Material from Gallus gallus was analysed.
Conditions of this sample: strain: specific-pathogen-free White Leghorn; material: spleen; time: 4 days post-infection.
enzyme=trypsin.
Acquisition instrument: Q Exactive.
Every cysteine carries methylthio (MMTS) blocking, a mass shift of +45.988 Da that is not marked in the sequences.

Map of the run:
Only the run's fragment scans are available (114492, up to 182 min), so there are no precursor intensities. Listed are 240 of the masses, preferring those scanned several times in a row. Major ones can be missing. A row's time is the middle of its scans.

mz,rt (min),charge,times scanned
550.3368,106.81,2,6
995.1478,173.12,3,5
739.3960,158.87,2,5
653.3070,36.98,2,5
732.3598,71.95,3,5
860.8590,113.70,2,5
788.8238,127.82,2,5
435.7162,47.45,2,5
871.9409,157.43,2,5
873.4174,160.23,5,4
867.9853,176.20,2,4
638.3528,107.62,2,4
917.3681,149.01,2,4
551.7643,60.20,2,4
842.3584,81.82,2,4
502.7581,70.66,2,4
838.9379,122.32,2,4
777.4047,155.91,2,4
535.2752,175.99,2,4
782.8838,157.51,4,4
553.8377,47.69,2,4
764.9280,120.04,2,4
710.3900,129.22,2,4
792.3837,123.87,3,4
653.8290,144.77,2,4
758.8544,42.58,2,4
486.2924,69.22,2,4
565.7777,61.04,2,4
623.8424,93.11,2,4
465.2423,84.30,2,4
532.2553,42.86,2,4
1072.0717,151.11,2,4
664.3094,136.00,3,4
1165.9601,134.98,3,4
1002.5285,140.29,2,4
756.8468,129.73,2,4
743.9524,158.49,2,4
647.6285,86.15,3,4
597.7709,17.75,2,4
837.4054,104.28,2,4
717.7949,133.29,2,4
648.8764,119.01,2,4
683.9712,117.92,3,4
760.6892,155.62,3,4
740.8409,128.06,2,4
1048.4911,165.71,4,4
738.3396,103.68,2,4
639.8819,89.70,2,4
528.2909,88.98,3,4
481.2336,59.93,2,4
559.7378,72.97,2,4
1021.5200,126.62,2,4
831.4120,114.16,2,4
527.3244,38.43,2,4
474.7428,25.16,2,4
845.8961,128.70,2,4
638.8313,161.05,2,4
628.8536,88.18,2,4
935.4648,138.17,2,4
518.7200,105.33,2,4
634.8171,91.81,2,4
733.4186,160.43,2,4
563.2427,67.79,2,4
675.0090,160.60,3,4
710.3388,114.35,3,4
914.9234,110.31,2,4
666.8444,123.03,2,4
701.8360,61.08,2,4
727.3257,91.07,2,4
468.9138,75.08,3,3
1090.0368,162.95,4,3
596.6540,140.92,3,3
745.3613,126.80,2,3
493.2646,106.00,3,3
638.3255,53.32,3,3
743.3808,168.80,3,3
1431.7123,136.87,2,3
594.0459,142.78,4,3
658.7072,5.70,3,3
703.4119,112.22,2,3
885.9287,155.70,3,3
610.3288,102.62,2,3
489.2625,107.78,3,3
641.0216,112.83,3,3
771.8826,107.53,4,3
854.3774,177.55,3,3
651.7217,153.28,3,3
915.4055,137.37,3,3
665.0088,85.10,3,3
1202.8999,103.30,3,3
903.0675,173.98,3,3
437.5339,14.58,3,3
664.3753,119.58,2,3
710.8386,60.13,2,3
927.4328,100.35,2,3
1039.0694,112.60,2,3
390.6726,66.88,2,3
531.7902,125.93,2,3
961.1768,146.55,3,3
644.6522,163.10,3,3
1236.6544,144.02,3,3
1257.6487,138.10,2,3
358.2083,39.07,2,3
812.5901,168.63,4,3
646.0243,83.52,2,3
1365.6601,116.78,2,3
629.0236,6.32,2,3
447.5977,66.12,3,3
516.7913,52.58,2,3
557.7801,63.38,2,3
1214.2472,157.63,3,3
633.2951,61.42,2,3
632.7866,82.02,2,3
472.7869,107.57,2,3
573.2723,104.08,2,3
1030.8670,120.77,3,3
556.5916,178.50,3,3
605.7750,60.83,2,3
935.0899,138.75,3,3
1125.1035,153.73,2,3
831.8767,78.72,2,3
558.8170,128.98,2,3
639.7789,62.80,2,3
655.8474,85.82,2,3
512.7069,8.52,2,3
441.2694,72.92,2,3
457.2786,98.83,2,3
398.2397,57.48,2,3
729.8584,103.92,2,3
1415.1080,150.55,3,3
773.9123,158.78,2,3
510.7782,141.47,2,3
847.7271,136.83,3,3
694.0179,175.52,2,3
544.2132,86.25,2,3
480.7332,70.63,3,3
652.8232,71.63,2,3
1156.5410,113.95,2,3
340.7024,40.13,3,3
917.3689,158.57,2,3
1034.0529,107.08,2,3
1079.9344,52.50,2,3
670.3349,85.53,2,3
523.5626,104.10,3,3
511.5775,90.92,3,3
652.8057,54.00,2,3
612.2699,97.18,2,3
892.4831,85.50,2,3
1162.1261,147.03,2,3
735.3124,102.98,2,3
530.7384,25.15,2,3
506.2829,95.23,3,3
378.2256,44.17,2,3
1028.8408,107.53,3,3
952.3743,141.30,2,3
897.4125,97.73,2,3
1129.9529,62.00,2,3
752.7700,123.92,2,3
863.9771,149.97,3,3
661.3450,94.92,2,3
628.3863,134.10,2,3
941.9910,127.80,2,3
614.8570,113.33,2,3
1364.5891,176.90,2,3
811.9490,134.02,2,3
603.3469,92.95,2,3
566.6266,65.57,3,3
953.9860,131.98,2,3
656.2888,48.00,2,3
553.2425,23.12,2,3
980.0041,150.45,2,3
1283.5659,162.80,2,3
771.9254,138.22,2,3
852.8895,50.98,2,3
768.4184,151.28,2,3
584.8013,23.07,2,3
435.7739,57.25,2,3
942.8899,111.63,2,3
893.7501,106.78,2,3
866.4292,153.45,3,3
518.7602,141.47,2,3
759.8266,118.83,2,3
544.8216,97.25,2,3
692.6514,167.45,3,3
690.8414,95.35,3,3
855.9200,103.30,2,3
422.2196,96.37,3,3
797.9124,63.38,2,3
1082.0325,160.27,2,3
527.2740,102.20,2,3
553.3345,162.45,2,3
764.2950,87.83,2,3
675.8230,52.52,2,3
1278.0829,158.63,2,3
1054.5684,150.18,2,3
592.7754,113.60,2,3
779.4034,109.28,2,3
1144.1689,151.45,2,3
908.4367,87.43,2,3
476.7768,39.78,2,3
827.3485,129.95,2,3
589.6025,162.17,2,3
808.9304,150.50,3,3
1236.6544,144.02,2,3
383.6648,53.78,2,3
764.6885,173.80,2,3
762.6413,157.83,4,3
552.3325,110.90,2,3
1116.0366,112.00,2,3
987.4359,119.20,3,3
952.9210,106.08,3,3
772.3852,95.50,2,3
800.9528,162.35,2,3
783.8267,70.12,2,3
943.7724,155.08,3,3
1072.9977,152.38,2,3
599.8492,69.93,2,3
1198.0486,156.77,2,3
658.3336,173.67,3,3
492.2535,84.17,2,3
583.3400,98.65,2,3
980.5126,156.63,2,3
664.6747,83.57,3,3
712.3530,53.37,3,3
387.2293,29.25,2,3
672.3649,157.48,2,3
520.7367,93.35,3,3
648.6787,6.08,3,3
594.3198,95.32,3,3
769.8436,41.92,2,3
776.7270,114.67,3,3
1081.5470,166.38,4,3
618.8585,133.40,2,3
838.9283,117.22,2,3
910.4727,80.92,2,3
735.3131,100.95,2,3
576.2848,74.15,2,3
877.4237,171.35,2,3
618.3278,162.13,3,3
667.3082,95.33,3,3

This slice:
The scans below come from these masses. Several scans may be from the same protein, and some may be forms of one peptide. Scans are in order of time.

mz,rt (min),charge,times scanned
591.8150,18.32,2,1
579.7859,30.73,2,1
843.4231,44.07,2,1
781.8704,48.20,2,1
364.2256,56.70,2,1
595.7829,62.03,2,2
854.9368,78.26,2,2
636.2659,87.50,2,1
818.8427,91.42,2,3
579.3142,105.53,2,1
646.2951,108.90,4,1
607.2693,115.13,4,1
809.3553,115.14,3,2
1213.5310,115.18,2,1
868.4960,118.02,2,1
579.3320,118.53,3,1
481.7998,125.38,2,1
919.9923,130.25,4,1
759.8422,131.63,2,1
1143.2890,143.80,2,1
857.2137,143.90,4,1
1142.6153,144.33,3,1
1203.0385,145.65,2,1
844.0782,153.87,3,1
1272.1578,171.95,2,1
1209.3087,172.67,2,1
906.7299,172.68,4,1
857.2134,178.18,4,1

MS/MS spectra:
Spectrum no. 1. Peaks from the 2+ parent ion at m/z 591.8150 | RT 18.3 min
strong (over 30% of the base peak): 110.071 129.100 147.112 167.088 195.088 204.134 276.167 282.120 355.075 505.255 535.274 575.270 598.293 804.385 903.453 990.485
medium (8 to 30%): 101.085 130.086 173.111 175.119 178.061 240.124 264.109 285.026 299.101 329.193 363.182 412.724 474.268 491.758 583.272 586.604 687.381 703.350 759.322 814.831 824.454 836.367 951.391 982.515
Fragment ions: 147.11 y1; 204.13 y2; 474.27 y5; 687.38 y7; 412.72 y8(2+); 982.52 y10; 491.76 y10(2+); 535.27 y11(2+); 130.09 y1-NH3; 110.07 imm(H)
Top hit: ISSAHNVAAQGK
Reliability: almost certain, 99%

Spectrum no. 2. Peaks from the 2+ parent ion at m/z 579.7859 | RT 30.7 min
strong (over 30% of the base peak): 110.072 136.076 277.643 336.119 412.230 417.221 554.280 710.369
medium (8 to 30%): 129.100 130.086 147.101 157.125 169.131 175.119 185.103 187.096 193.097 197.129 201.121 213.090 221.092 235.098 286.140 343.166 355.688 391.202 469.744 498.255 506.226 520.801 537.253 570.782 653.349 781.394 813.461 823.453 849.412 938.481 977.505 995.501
Fragment ions: 175.12 y1; 417.22 y4; 554.28 y5; 277.64 y5(2+); 653.35 y6; 710.37 y7; 355.69 y7(2+); 823.45 y8; 412.23 y8(2+); 938.48 y9; 469.74 y9(2+); 995.50 y10; 498.26 y10(2+); 221.09 b2; 336.12 b3; 506.23 b5; 537.25 y5-NH3; 193.10 a2; 570.78 precursor-H2O(2+); 286.14 int. GDL; 110.07 imm(H); 136.08 imm(Y)
Top hit: YGDLGVHGNAR
Reliability: almost certain, 99%

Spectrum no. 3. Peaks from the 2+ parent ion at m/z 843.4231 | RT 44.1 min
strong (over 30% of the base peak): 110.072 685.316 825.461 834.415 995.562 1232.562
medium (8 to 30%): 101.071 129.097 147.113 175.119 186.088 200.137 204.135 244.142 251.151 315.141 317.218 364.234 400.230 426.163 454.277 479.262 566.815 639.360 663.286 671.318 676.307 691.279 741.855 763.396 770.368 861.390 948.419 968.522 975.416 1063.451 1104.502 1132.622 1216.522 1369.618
Fragment ions: 147.11 y1; 204.14 y2; 317.22 y3; 454.28 y4; 639.36 y6; 825.46 y8; 995.56 y10; 1132.62 y11; 566.82 y11(2+); 426.16 b4; 691.28 b6; 861.39 b8; 948.42 b9; 1104.50 b11; 1232.56 b12; 1369.62 b13; 685.32 b13(2+); 741.86 b14(2+); 770.37 b15(2+); 676.31 b13-H2O(2+); 663.29 a6; 834.42 precursor-H2O(2+); 186.09 int. GQ; 251.15 int. HL; 101.07 imm(Q); 110.07 imm(H)
Top hit: [-17.0265]-QEGQQHGLSVGQHLGK
Reliability: almost certain, 99%

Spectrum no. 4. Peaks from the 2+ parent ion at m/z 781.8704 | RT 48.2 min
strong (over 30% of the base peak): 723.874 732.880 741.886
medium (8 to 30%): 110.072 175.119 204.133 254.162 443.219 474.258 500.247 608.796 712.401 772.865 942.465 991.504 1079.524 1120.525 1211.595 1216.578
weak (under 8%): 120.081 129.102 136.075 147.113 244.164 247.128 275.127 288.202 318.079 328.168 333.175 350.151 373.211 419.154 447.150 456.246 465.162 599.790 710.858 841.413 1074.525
Fragment ions: 175.12 y1; 443.22 y3; 500.25 b4; 1120.53 b9; 772.87 precursor-H2O(2+); 110.07 imm(H); 136.08 imm(Y)
Top hit: LRDDQYTLDHMR
Reliability: highly likely, 90%

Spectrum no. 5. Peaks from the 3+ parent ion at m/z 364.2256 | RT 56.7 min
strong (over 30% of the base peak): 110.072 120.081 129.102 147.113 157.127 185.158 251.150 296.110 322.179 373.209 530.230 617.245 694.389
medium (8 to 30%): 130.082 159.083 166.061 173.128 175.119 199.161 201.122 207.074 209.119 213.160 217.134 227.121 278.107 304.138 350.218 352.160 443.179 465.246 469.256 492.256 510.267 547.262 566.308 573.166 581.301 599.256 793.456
Fragment ions: 147.11 y1; 373.21 y3; 510.27 y4; 581.30 y5; 694.39 y6; 793.46 y7; 129.10 y1-H2O; 492.26 y4-H2O; 110.07 imm(H)
Top hit: ALIVLAHPEK
Reliability: almost certain, 99%

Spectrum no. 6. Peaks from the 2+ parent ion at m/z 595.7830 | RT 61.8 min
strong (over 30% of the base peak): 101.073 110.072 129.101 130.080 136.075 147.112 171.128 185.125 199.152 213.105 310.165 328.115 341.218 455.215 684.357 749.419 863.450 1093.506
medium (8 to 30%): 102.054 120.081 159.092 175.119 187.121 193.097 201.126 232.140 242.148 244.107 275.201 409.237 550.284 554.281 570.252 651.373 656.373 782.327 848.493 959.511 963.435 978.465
Fragment ions: 147.11 y1; 409.24 y3; 651.37 y5; 863.45 y7; 978.47 y8; 1093.51 y9; 328.12 b3; 782.33 b7; 129.10 y1-H2O; 455.22 int. PDLE; 554.28 int. PDLEV; 102.05 imm(E); 136.08 imm(Y)
Top hit: PDDPDLEVYK
Reliability: almost certain, 99%

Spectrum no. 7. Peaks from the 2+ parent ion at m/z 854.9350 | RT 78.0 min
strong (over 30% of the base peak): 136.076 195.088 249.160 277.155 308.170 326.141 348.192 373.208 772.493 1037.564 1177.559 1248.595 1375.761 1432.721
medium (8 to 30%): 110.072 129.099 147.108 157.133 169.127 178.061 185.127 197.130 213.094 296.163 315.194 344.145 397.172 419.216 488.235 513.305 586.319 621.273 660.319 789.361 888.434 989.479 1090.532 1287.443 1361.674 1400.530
Fragment ions: 373.21 y3; 488.24 y4; 660.32 y6; 789.36 y7; 888.43 y8; 989.48 y9; 1090.53 y10; 1177.56 y11; 1248.60 y12; 1361.67 y13; 1432.72 y14; 277.16 b2; 348.19 b3; 249.16 a2; 157.13 int. IA-CO; 185.13 int. IA; 136.08 imm(Y)
Top hit: YIAIASTTVETADPEK
Reliability: almost certain, 99%

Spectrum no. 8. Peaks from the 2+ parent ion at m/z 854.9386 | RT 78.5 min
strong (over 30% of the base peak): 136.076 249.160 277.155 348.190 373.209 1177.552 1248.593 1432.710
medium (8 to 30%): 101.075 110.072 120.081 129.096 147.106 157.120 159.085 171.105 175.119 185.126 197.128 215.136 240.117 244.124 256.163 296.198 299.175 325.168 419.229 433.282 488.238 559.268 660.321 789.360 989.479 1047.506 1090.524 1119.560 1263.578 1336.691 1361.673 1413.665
The same precursor as scan 7. The peaks in common include that scan's y6, y7, y9, y10, y11, y12, y13 and y14.
Fragment ions: 373.21 y3; 488.24 y4; 559.27 y5; 660.32 y6; 789.36 y7; 989.48 y9; 1090.52 y10; 1177.55 y11; 1248.59 y12; 1361.67 y13; 1432.71 y14; 277.16 b2; 348.19 b3; 249.16 a2; 185.13 int. IA; 256.16 int. AIA; 136.08 imm(Y)
Top hit: YIAIASTTVETADPEK
Reliability: almost certain, 99%

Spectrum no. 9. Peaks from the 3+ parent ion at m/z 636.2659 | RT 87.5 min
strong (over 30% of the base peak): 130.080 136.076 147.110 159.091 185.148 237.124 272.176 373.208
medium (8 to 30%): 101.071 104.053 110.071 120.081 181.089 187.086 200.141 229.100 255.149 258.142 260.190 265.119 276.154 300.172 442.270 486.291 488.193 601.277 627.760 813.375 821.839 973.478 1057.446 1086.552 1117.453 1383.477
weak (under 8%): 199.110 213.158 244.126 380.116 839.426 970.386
Fragment ions: 147.11 y1; 970.39 y8; 1117.45 y9; 627.76 y10(2+); 821.84 y14(2+); 265.12 b2; 237.12 a2; 110.07 imm(H); 120.08 imm(F); 136.08 imm(Y)
Top hit: TYDATTHFETTCDDIK
Reliability: highly likely, 90%

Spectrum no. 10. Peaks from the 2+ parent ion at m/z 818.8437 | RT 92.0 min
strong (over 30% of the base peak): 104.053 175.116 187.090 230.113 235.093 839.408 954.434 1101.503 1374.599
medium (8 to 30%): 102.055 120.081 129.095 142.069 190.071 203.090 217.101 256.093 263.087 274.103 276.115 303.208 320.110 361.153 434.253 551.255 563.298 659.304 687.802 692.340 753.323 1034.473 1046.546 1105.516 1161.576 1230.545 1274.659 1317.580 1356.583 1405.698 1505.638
Fragment ions: 434.25 y3; 563.30 y4; 692.34 y5; 839.41 y6; 954.43 y7; 1101.50 y8; 551.26 y8(2+); 1230.55 y9; 1317.58 y10; 1374.60 y11; 687.80 y11(2+); 1505.64 y12; 753.32 y12(2+); 263.09 b2; 320.11 b3; 1356.58 y11-H2O; 235.09 a2; 256.09 int. GSE-H2O; 274.10 int. GSE; 102.06 imm(E); 104.05 imm(M); 120.08 imm(F)
Top hit: MMGSEFDFEEMKR
Reliability: almost certain, 99%

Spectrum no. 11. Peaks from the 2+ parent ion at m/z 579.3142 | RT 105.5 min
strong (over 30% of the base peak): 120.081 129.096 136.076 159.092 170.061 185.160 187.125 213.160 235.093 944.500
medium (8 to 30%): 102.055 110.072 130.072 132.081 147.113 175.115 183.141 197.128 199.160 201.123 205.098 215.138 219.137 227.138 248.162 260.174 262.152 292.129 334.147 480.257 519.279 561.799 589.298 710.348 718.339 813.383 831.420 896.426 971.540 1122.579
Fragment ions: 147.11 y1; 248.16 y2; 519.28 y5; 971.54 y9; 102.06 imm(E); 159.09 imm(W)
Top hit: WPELIVGDTK
Reliability: highly likely, 90%

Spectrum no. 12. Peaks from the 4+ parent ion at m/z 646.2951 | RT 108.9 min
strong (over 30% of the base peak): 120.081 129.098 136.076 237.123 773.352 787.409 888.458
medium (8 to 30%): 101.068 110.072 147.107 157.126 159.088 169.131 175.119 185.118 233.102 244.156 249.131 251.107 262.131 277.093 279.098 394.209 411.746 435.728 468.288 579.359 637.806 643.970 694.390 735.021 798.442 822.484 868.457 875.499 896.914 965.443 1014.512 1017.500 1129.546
Fragment ions: 175.12 y1; 579.36 y4; 694.39 y5; 822.48 y6; 411.75 y6(2+); 468.29 y7(2+); 896.91 y14(2+); 965.44 y15(2+); 643.97 y15(3+); 735.02 y18(3+); 773.35 y19(3+); 237.12 a2; 279.10 int. YD; 110.07 imm(H); 120.08 imm(F); 136.08 imm(Y)
Top hit: TYDATTHFETTCDDIKDIYKR
Reliability: highly likely, 90%

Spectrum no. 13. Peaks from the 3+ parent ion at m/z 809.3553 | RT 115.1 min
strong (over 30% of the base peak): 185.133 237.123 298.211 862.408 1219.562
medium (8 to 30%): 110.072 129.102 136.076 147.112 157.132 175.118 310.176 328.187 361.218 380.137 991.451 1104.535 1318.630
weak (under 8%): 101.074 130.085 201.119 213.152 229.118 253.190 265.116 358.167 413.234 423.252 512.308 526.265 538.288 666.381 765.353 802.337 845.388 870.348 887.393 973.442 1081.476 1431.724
Relative to scan 12, this peptide measures about 156.11 Da lighter. Moved by the same mass, divided by the ion's charge: that scan's y4 to 423.25 (y3 here), y5 to 538.29 (y4 here), y6 to 666.38 (y5 here), y15(2+) to 887.39 (y14(2+) here).
Fragment ions: 147.11 y1; 310.18 y2; 423.25 y3; 538.29 y4; 666.38 y5; 887.39 y14(2+); 1081.48 y18(2+); 265.12 b2; 129.10 y1-H2O; 130.09 y1-NH3; 237.12 a2; 110.07 imm(H); 136.08 imm(Y)
Top hit: TYDATTHFETTCDDIKDIYK
Reliability: highly likely, 90%
Further peaks fit a co-eluting peptide: AILVDLEPGTMDSVR (2+, m/z 808.42): 175.12 y1; 298.21 b3; 361.22 y3; 512.31 b5; 765.35 y7; 862.41 y8; 991.45 y9; 1104.54 y10; 1219.56 y11; 1318.63 y12

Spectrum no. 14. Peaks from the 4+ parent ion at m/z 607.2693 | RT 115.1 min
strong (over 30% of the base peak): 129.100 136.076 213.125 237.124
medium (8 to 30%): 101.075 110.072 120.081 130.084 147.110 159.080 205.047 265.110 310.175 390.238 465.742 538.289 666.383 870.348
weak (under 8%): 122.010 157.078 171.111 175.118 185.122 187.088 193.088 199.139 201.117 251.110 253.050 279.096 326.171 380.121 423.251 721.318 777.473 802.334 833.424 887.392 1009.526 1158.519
The same neutral mass as scan 13, at another charge and at about the same time. Shared peaks include scan 13's y1, y2, y4, y5 and y14(2+).
Fragment ions: 147.11 y1; 310.18 y2; 538.29 y4; 666.38 y5; 390.24 y6(2+); 1009.53 y8; 1158.52 y9; 887.39 y14(2+); 721.32 y18(3+); 130.08 y1-NH3; 237.12 a2; 279.10 int. YD; 110.07 imm(H); 120.08 imm(F); 136.08 imm(Y)
Top hit: TYDATTHFETTCDDIKDIYK
Reliability: highly likely, 90%

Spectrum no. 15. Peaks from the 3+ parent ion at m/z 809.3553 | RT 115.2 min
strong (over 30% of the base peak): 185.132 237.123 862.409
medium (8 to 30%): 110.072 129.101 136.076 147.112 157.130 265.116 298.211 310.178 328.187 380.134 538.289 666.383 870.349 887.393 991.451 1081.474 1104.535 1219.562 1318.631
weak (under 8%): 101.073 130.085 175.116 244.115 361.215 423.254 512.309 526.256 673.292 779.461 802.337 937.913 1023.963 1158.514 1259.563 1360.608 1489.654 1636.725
The same precursor as scan 13 and at about the same time. The peaks in common include scan 13's b2, y1, y2, y3, y4, y5, y14(2+) and y18(2+).
Fragment ions: 147.11 y1; 310.18 y2; 423.25 y3; 538.29 y4; 666.38 y5; 779.46 y6; 1158.51 y9; 1259.56 y10; 1360.61 y11; 1489.65 y12; 1636.73 y13; 887.39 y14(2+); 937.91 y15(2+); 1023.96 y17(2+); 1081.47 y18(2+); 265.12 b2; 129.10 y1-H2O; 130.09 y1-NH3; 237.12 a2; 110.07 imm(H); 136.08 imm(Y)
Top hit: TYDATTHFETTCDDIKDIYK
Reliability: almost certain, 99%
Further peaks fit a co-eluting peptide: AILVDLEPGTMDSVR (2+, m/z 808.42): 298.21 b3; 512.31 b5; 862.41 y8; 991.45 y9; 1104.54 y10; 1219.56 y11; 1318.63 y12

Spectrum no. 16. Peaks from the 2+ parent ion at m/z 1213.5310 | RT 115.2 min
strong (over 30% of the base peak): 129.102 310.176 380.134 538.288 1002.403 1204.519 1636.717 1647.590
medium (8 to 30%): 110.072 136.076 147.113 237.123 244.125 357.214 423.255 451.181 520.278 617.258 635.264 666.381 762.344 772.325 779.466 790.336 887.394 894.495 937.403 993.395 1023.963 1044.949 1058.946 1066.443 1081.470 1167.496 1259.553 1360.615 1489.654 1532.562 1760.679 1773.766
The same neutral mass as scan 14, in a different charge state and at about the same time. Recurring here: scan 14's y1, y2, y4, y5 and y14(2+).
Fragment ions: 147.11 y1; 310.18 y2; 423.26 y3; 538.29 y4; 666.38 y5; 779.47 y6; 894.50 y7; 1259.55 y10; 1360.62 y11; 1489.65 y12; 1636.72 y13; 1773.77 y14; 887.39 y14(2+); 1023.96 y17(2+); 1081.47 y18(2+); 451.18 b4; 790.34 b7; 937.40 b8; 1066.44 b9; 1167.50 b10; 1532.56 b13; 1647.59 b14; 1760.68 b15; 1002.40 b17(2+); 1058.95 b18(2+); 129.10 y1-H2O; 520.28 y4-H2O; 635.26 b6-H2O; 772.33 b7-H2O; 993.40 b17-H2O(2+); 237.12 a2; 762.34 a7; 1204.52 precursor-H2O(2+); 357.21 int. DIK; 110.07 imm(H); 136.08 imm(Y)
Top hit: TYDATTHFETTCDDIKDIYK
Reliability: almost certain, 99%

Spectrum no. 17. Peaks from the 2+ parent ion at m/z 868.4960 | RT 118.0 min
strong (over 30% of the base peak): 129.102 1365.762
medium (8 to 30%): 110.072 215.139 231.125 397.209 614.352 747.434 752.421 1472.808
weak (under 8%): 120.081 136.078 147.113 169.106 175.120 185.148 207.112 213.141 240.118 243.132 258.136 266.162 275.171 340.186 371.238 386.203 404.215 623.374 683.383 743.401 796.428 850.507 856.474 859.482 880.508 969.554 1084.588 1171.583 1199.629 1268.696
Fragment ions: 147.11 y1; 275.17 y2; 404.22 y3; 614.35 y5; 743.40 y6; 856.47 y7; 969.55 y8; 1084.59 y9; 1268.70 y11; 1365.76 y12; 683.38 y12(2+); 747.43 y13(2+); 243.13 b2; 880.51 b8; 129.10 y1-H2O; 386.20 y3-H2O; 215.14 a2; 859.48 precursor-H2O(2+); 340.19 int. LEP; 397.21 int. PALD; 623.37 int. PALDLL
Top hit: EIKPALDLLEPIEQK
Reliability: almost certain, 99%

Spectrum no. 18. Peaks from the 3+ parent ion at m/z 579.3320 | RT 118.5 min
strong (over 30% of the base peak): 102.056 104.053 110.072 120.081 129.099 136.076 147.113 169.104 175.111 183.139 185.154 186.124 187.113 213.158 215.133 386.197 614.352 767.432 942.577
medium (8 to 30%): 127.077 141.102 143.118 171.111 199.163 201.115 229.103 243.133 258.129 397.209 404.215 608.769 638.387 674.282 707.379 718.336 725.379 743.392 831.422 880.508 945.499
The same neutral mass as scan 17, in a different charge state. Shared peaks include scan 17's b2, b8, y1, y3, y5 and y6.
Fragment ions: 147.11 y1; 404.22 y3; 614.35 y5; 743.39 y6; 243.13 b2; 767.43 b7; 880.51 b8; 725.38 y6-H2O; 102.06 a1; 397.21 int. PALD
Top hit: EIKPALDLLEPIEQK
Reliability: almost certain, 99%

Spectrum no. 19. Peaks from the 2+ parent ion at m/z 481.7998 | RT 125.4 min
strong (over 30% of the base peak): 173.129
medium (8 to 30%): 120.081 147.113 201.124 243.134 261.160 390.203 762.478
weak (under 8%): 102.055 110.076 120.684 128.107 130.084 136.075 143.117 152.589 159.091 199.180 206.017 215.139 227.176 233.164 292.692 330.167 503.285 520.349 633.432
Fragment ions: 147.11 y1; 520.35 y4; 633.43 y5; 762.48 y6; 201.12 b2; 330.17 b3; 130.08 y1-NH3; 173.13 a2; 199.18 int. LI-CO; 215.14 int. LE-CO; 227.18 int. LI; 233.16 int. IF-CO; 243.13 int. LE; 261.16 int. IF; 390.20 int. EIF; 503.29 int. LEIF; 102.06 imm(E); 120.08 imm(F)
Top hit: SLEIFLIK
Reliability: almost certain, 98%

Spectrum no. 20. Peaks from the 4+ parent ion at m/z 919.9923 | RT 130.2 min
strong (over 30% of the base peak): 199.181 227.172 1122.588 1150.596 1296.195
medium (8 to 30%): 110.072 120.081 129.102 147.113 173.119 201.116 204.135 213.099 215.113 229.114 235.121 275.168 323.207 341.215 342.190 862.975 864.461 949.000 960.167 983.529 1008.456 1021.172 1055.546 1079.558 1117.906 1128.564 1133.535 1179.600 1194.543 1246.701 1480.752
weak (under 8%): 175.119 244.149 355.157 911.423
Fragment ions: 147.11 y1; 204.14 y2; 275.17 y3; 862.98 y17(2+); 949.00 y19(2+); 1122.59 y22(2+); 1296.20 y25(2+); 864.46 y25(3+); 960.17 y28(3+); 1079.56 y32(3+); 1117.91 y33(3+); 227.17 b2; 129.10 y1-H2O; 199.18 a2; 110.07 imm(H)
Top hit: IIVDASEATSVPHIYAIGDITEGRPELTPTAIAAGK
Reliability: highly likely, 90%

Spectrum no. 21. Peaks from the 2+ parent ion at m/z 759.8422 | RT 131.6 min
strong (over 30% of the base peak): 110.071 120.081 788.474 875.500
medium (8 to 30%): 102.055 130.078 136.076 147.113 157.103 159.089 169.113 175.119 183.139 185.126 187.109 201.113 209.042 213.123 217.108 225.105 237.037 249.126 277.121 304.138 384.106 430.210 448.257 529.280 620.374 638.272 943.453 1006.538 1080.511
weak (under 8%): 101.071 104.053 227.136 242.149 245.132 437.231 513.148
Fragment ions: 147.11 y1; 620.37 y6; 788.47 y8; 875.50 y9; 1006.54 y10; 237.04 b2; 384.11 b3; 513.15 b4; 209.04 a2; 249.13 int. FE-CO; 277.12 int. FE; 430.21 int. PAGGF; 529.28 int. PAGGFV; 102.06 imm(E); 104.05 imm(M); 120.08 imm(F)
Top hit: SCFEMSPAGGFVLK
Reliability: almost certain, 99%

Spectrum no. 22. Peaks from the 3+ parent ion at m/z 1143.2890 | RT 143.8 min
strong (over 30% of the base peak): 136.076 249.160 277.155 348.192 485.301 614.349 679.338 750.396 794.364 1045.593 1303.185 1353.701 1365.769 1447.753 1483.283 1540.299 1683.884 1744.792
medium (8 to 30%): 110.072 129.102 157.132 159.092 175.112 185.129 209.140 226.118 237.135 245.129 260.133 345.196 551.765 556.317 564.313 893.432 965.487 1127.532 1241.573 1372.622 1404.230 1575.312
Fragment ions: 614.35 y5; 1365.77 y12; 1045.59 y18(2+); 1303.19 y23(2+); 1353.70 y24(2+); 1404.23 y25(2+); 1447.75 y26(2+); 1483.28 y27(2+); 277.16 b2; 348.19 b3; 129.10 y1-H2O; 249.16 a2; 157.13 int. IA-CO; 185.13 int. IA; 136.08 imm(Y)
Top hit: YIAIASTTVETADPEKEIKPALDLLEPIEQK at M+2
Reliability: highly likely, 90%

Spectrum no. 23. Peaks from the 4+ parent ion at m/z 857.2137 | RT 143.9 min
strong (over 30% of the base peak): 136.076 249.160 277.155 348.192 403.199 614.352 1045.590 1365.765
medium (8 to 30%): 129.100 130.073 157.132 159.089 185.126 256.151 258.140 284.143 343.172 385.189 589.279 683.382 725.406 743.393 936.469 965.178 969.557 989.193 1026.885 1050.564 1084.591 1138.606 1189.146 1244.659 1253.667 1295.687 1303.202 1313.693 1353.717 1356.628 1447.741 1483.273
Against scan 17, the neutral mass is about 1689.85 Da heavier. The peaks in common include that scan's y5, y6, y8, y9, y12 and y12(2+).
Fragment ions: 614.35 y5; 743.39 y6; 969.56 y8; 1084.59 y9; 1365.77 y12; 683.38 y12(2+); 1045.59 y18(2+); 1189.15 y21(2+); 1253.67 y22(2+); 1303.20 y23(2+); 1353.72 y24(2+); 1483.27 y27(2+); 989.19 y27(3+); 1026.89 y28(3+); 1050.56 y29(3+); 277.16 b2; 348.19 b3; 1244.66 y22-H2O(2+); 249.16 a2; 136.08 imm(Y)
Top hit: YIAIASTTVETADPEKEIKPALDLLEPIEQK
Reliability: almost certain, 99%

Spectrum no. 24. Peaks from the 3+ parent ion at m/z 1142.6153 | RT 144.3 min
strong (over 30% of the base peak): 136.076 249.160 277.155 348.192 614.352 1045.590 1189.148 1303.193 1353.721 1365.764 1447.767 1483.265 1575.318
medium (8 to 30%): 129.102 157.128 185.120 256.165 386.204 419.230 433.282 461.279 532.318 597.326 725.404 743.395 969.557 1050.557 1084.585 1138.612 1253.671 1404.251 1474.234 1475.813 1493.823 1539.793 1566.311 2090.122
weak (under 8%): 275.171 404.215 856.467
Same neutral mass as scan 23, at another charge and at about the same time. Shared peaks include that scan's y8, y9, y12, y18(2+), y21(2+), y22(2+), y23(2+) and y24(2+).
Fragment ions: 275.17 y2; 404.22 y3; 614.35 y5; 743.40 y6; 856.47 y7; 969.56 y8; 1084.59 y9; 1365.76 y12; 1045.59 y18(2+); 1138.61 y20(2+); 1189.15 y21(2+); 1253.67 y22(2+); 1303.19 y23(2+); 1353.72 y24(2+); 1404.25 y25(2+); 1447.77 y26(2+); 277.16 b2; 348.19 b3; 461.28 b4; 532.32 b5; 129.10 y1-H2O; 386.20 y3-H2O; 597.33 y5-NH3; 249.16 a2; 433.28 a4; 256.17 int. AIA; 136.08 imm(Y)
Top hit: YIAIASTTVETADPEKEIKPALDLLEPIEQK
Reliability: almost certain, 99%

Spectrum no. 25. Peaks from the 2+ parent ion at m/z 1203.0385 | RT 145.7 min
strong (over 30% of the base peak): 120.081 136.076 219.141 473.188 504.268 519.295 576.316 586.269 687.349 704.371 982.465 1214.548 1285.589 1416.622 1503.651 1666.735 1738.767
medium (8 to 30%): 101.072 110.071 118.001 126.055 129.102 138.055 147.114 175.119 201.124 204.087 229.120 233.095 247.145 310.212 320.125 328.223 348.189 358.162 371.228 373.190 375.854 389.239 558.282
Fragment ions: 147.11 y1; 519.30 y4; 576.32 y5; 704.37 y6; 982.47 y8; 1214.55 y10; 1285.59 y11; 1416.62 y12; 1503.65 y13; 1666.74 y14; 247.15 b2; 348.19 b3; 129.10 y1-H2O; 687.35 y6-NH3; 233.10 int. TM; 320.13 int. DGF; 373.19 int. PFQ; 101.07 imm(Q); 120.08 imm(F); 136.08 imm(Y)
Top hit: VFTDGFAYSMATMYDQGPFQK at M+1
Reliability: almost certain, 99%

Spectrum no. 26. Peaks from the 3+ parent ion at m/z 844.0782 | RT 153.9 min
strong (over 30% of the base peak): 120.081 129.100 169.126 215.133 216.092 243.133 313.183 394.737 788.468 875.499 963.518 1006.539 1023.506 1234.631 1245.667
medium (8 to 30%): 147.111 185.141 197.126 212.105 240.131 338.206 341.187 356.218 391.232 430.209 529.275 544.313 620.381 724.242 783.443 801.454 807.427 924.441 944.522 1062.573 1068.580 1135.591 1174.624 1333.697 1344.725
Against scan 21, the neutral mass is about 1011.54 Da heavier. Shared peaks include that scan's y1, y6, y8, y9 and y10.
Fragment ions: 147.11 y1; 620.38 y6; 788.47 y8; 394.74 y8(2+); 875.50 y9; 1006.54 y10; 1135.59 y11; 801.45 b7; 240.13 b2-H2O; 783.44 b7-H2O; 430.21 int. PAGGF; 529.28 int. PAGGFV; 544.31 int. PLSFV; 724.24 int. PNSCFE; 120.08 imm(F)
Top hit: EKPLSFVPNSCFEMSPAGGFVLK
Reliability: highly likely, 90%
Further peaks fit a co-eluting peptide: EILVGDVGVTVTDPFK (2+, m/z 844.96): 243.13 b2; 356.22 b3; 391.23 y3; 807.43 y7; 963.52 y9; 1234.63 y12; 1333.70 y13

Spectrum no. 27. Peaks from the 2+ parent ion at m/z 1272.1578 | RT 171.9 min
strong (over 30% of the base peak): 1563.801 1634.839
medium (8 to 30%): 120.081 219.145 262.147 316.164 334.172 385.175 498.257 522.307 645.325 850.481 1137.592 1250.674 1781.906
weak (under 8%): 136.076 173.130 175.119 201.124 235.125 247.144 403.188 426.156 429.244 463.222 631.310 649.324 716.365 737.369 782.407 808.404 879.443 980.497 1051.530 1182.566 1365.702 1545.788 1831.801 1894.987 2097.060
Fragment ions: 175.12 y1; 262.15 y2; 522.31 y4; 850.48 y7; 1137.59 y10; 1250.67 y11; 1365.70 y12; 1563.80 y14; 782.41 y14(2+); 1634.84 y15; 1781.91 y16; 1894.99 y17; 2097.06 y19; 247.14 b2; 334.17 b3; 649.32 b6; 980.50 b9; 1545.79 y14-H2O; 316.16 b3-H2O; 429.24 b4-H2O; 631.31 b6-H2O; 173.13 int. SI-CO; 201.12 int. SI; 385.18 int. APTD; 463.22 int. SDLF; 120.08 imm(F)
Top hit: FVSISDLFAPTDLGTESQIFISR
Reliability: almost certain, 99%

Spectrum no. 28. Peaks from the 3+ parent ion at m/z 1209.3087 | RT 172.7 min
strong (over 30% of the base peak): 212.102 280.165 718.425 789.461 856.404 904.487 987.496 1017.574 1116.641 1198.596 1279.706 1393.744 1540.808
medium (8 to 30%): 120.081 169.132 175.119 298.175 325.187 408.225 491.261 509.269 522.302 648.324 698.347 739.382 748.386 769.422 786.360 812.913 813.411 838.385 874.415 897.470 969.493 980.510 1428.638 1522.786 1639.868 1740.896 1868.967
Fragment ions: 175.12 y1; 522.30 y4; 718.43 y6; 789.46 y7; 904.49 y8; 1017.57 y9; 1116.64 y10; 1279.71 y11; 1393.74 y12; 1540.81 y13; 1639.87 y14; 1868.97 y16; 298.18 b3; 874.42 b9; 987.50 b10; 1198.60 b12; 1522.79 y13-H2O; 280.17 b3-H2O; 856.40 b9-H2O; 969.49 b10-H2O; 212.10 int. PN; 325.19 int. LPN; 408.23 int. PNPV; 509.27 int. PNPVT; 120.08 imm(F)
Top hit: TPVTESTSALPNPVTFIQTVFNYVIDAPVTFVR at M+2
Reliability: almost certain, 99%

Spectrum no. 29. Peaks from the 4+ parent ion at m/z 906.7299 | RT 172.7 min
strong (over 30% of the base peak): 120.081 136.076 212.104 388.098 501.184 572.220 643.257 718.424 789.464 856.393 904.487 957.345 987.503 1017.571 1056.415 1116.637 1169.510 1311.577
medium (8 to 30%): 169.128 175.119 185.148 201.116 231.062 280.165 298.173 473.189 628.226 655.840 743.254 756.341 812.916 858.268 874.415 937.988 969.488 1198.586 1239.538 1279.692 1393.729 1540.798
Fragment ions: 175.12 y1; 718.42 y6; 789.46 y7; 904.49 y8; 1017.57 y9; 1116.64 y10; 1279.69 y11; 1393.73 y12; 1540.80 y13; 298.17 b3; 874.42 b9; 987.50 b10; 1198.59 b12; 280.17 b3-H2O; 856.39 b9-H2O; 969.49 b10-H2O; 212.10 int. PN; 120.08 imm(F); 136.08 imm(Y)
Top hit: TPVTESTSALPNPVTFIQTVFNYVIDAPVTFVR
Reliability: highly likely, 90%

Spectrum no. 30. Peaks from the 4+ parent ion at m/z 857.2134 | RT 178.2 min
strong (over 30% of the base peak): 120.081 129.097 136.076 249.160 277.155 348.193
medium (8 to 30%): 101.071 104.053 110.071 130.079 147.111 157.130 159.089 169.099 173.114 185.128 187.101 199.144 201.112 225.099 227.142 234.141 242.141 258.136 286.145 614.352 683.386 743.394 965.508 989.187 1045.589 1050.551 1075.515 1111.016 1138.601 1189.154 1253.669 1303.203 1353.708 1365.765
The same neutral mass as scan 24, at another charge, but 34 min later. Recurring here: scan 24's y5, y6, y12, y18(2+), y21(2+), y22(2+), y23(2+) and y24(2+).
Fragment ions: 147.11 y1; 614.35 y5; 743.39 y6; 1365.77 y12; 683.39 y12(2+); 1045.59 y18(2+); 1189.15 y21(2+); 1253.67 y22(2+); 1303.20 y23(2+); 1353.71 y24(2+); 965.51 y26(3+); 989.19 y27(3+); 1050.55 y29(3+); 277.16 b2; 348.19 b3; 249.16 a2; 169.10 int. PA; 185.13 int. IA; 101.07 imm(Q); 136.08 imm(Y)
Top hit: YIAIASTTVETADPEKEIKPALDLLEPIEQK
Reliability: highly likely, 90%

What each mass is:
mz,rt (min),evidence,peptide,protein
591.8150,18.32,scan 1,ISSAHNVAAQGK,GDI1
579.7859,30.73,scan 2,YGDLGVHGNAR,NDUFB10
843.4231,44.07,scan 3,[-17.0265]-QEGQQHGLSVGQHLGK,NQO1
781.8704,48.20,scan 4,LRDDQYTLDHMR,NUDCD1
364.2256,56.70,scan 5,ALIVLAHPEK,NQO1
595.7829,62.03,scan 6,PDDPDLEVYK,NDUFB10
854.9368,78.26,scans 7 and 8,YIAIASTTVETADPEK,GDI1
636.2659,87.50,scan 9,TYDATTHFETTCDDIK,GDI1
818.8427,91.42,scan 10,MMGSEFDFEEMKR,GDI1
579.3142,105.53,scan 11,WPELIVGDTK,NUDCD1
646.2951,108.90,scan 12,TYDATTHFETTCDDIKDIYKR,GDI1
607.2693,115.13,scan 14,TYDATTHFETTCDDIKDIYK,GDI1
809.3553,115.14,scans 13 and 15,TYDATTHFETTCDDIKDIYK,GDI1
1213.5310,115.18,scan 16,TYDATTHFETTCDDIKDIYK,GDI1
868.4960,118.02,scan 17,EIKPALDLLEPIEQK,GDI1
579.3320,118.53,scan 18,EIKPALDLLEPIEQK,GDI1
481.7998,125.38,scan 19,SLEIFLIK,NUDCD1
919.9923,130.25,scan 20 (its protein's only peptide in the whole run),IIVDASEATSVPHIYAIGDITEGRPELTPTAIAAGK,TXNRD2 (rests on one peptide)
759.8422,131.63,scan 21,SCFEMSPAGGFVLK,NQO1
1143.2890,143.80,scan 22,YIAIASTTVETADPEKEIKPALDLLEPIEQK at M+2,GDI1
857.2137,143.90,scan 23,YIAIASTTVETADPEKEIKPALDLLEPIEQK,GDI1
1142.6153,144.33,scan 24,YIAIASTTVETADPEKEIKPALDLLEPIEQK,GDI1
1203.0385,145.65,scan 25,VFTDGFAYSMATMYDQGPFQK at M+1,NQO1
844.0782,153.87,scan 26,EKPLSFVPNSCFEMSPAGGFVLK,NQO1
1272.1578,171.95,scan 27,FVSISDLFAPTDLGTESQIFISR,GDI1
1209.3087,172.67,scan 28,TPVTESTSALPNPVTFIQTVFNYVIDAPVTFVR at M+2,NDUFB10
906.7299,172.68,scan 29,TPVTESTSALPNPVTFIQTVFNYVIDAPVTFVR,NDUFB10
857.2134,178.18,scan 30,YIAIASTTVETADPEKEIKPALDLLEPIEQK,GDI1

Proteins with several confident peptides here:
- Scans 1, 7, 8, 9, 10, 12, 13, 14, 15, 16, 17, 18, 22, 23, 24, 27 and 30: 9 peptides of Rab GDP dissociation inhibitor (GDI1, A0A8V0XWE1). These scans cover residues 378-477 of its 489 residues.
- Scans 2, 6, 28 and 29: 3 peptides of NADH dehydrogenase [ubiquinone] 1 beta subcomplex subunit 10 (NDUFB10, A0A8V0Z950). These scans cover residues 2-11, 17-49 and 143-153 of its 175 residues.
- Scans 3, 5, 21, 25 and 26: 5 peptides of NAD(P)H dehydrogenase [quinone] 1 (NQO1, A0A8V0Y1T0). These scans cover residues 6-15, 120-140, 201-223 and 230-245 of its 257 residues.
- Scans 4, 11 and 19: 3 peptides of NudC domain-containing protein 1 (NUDCD1, A0A8V0XVA3). These scans cover residues 149-160, 449-456 and 463-472 of its 689 residues.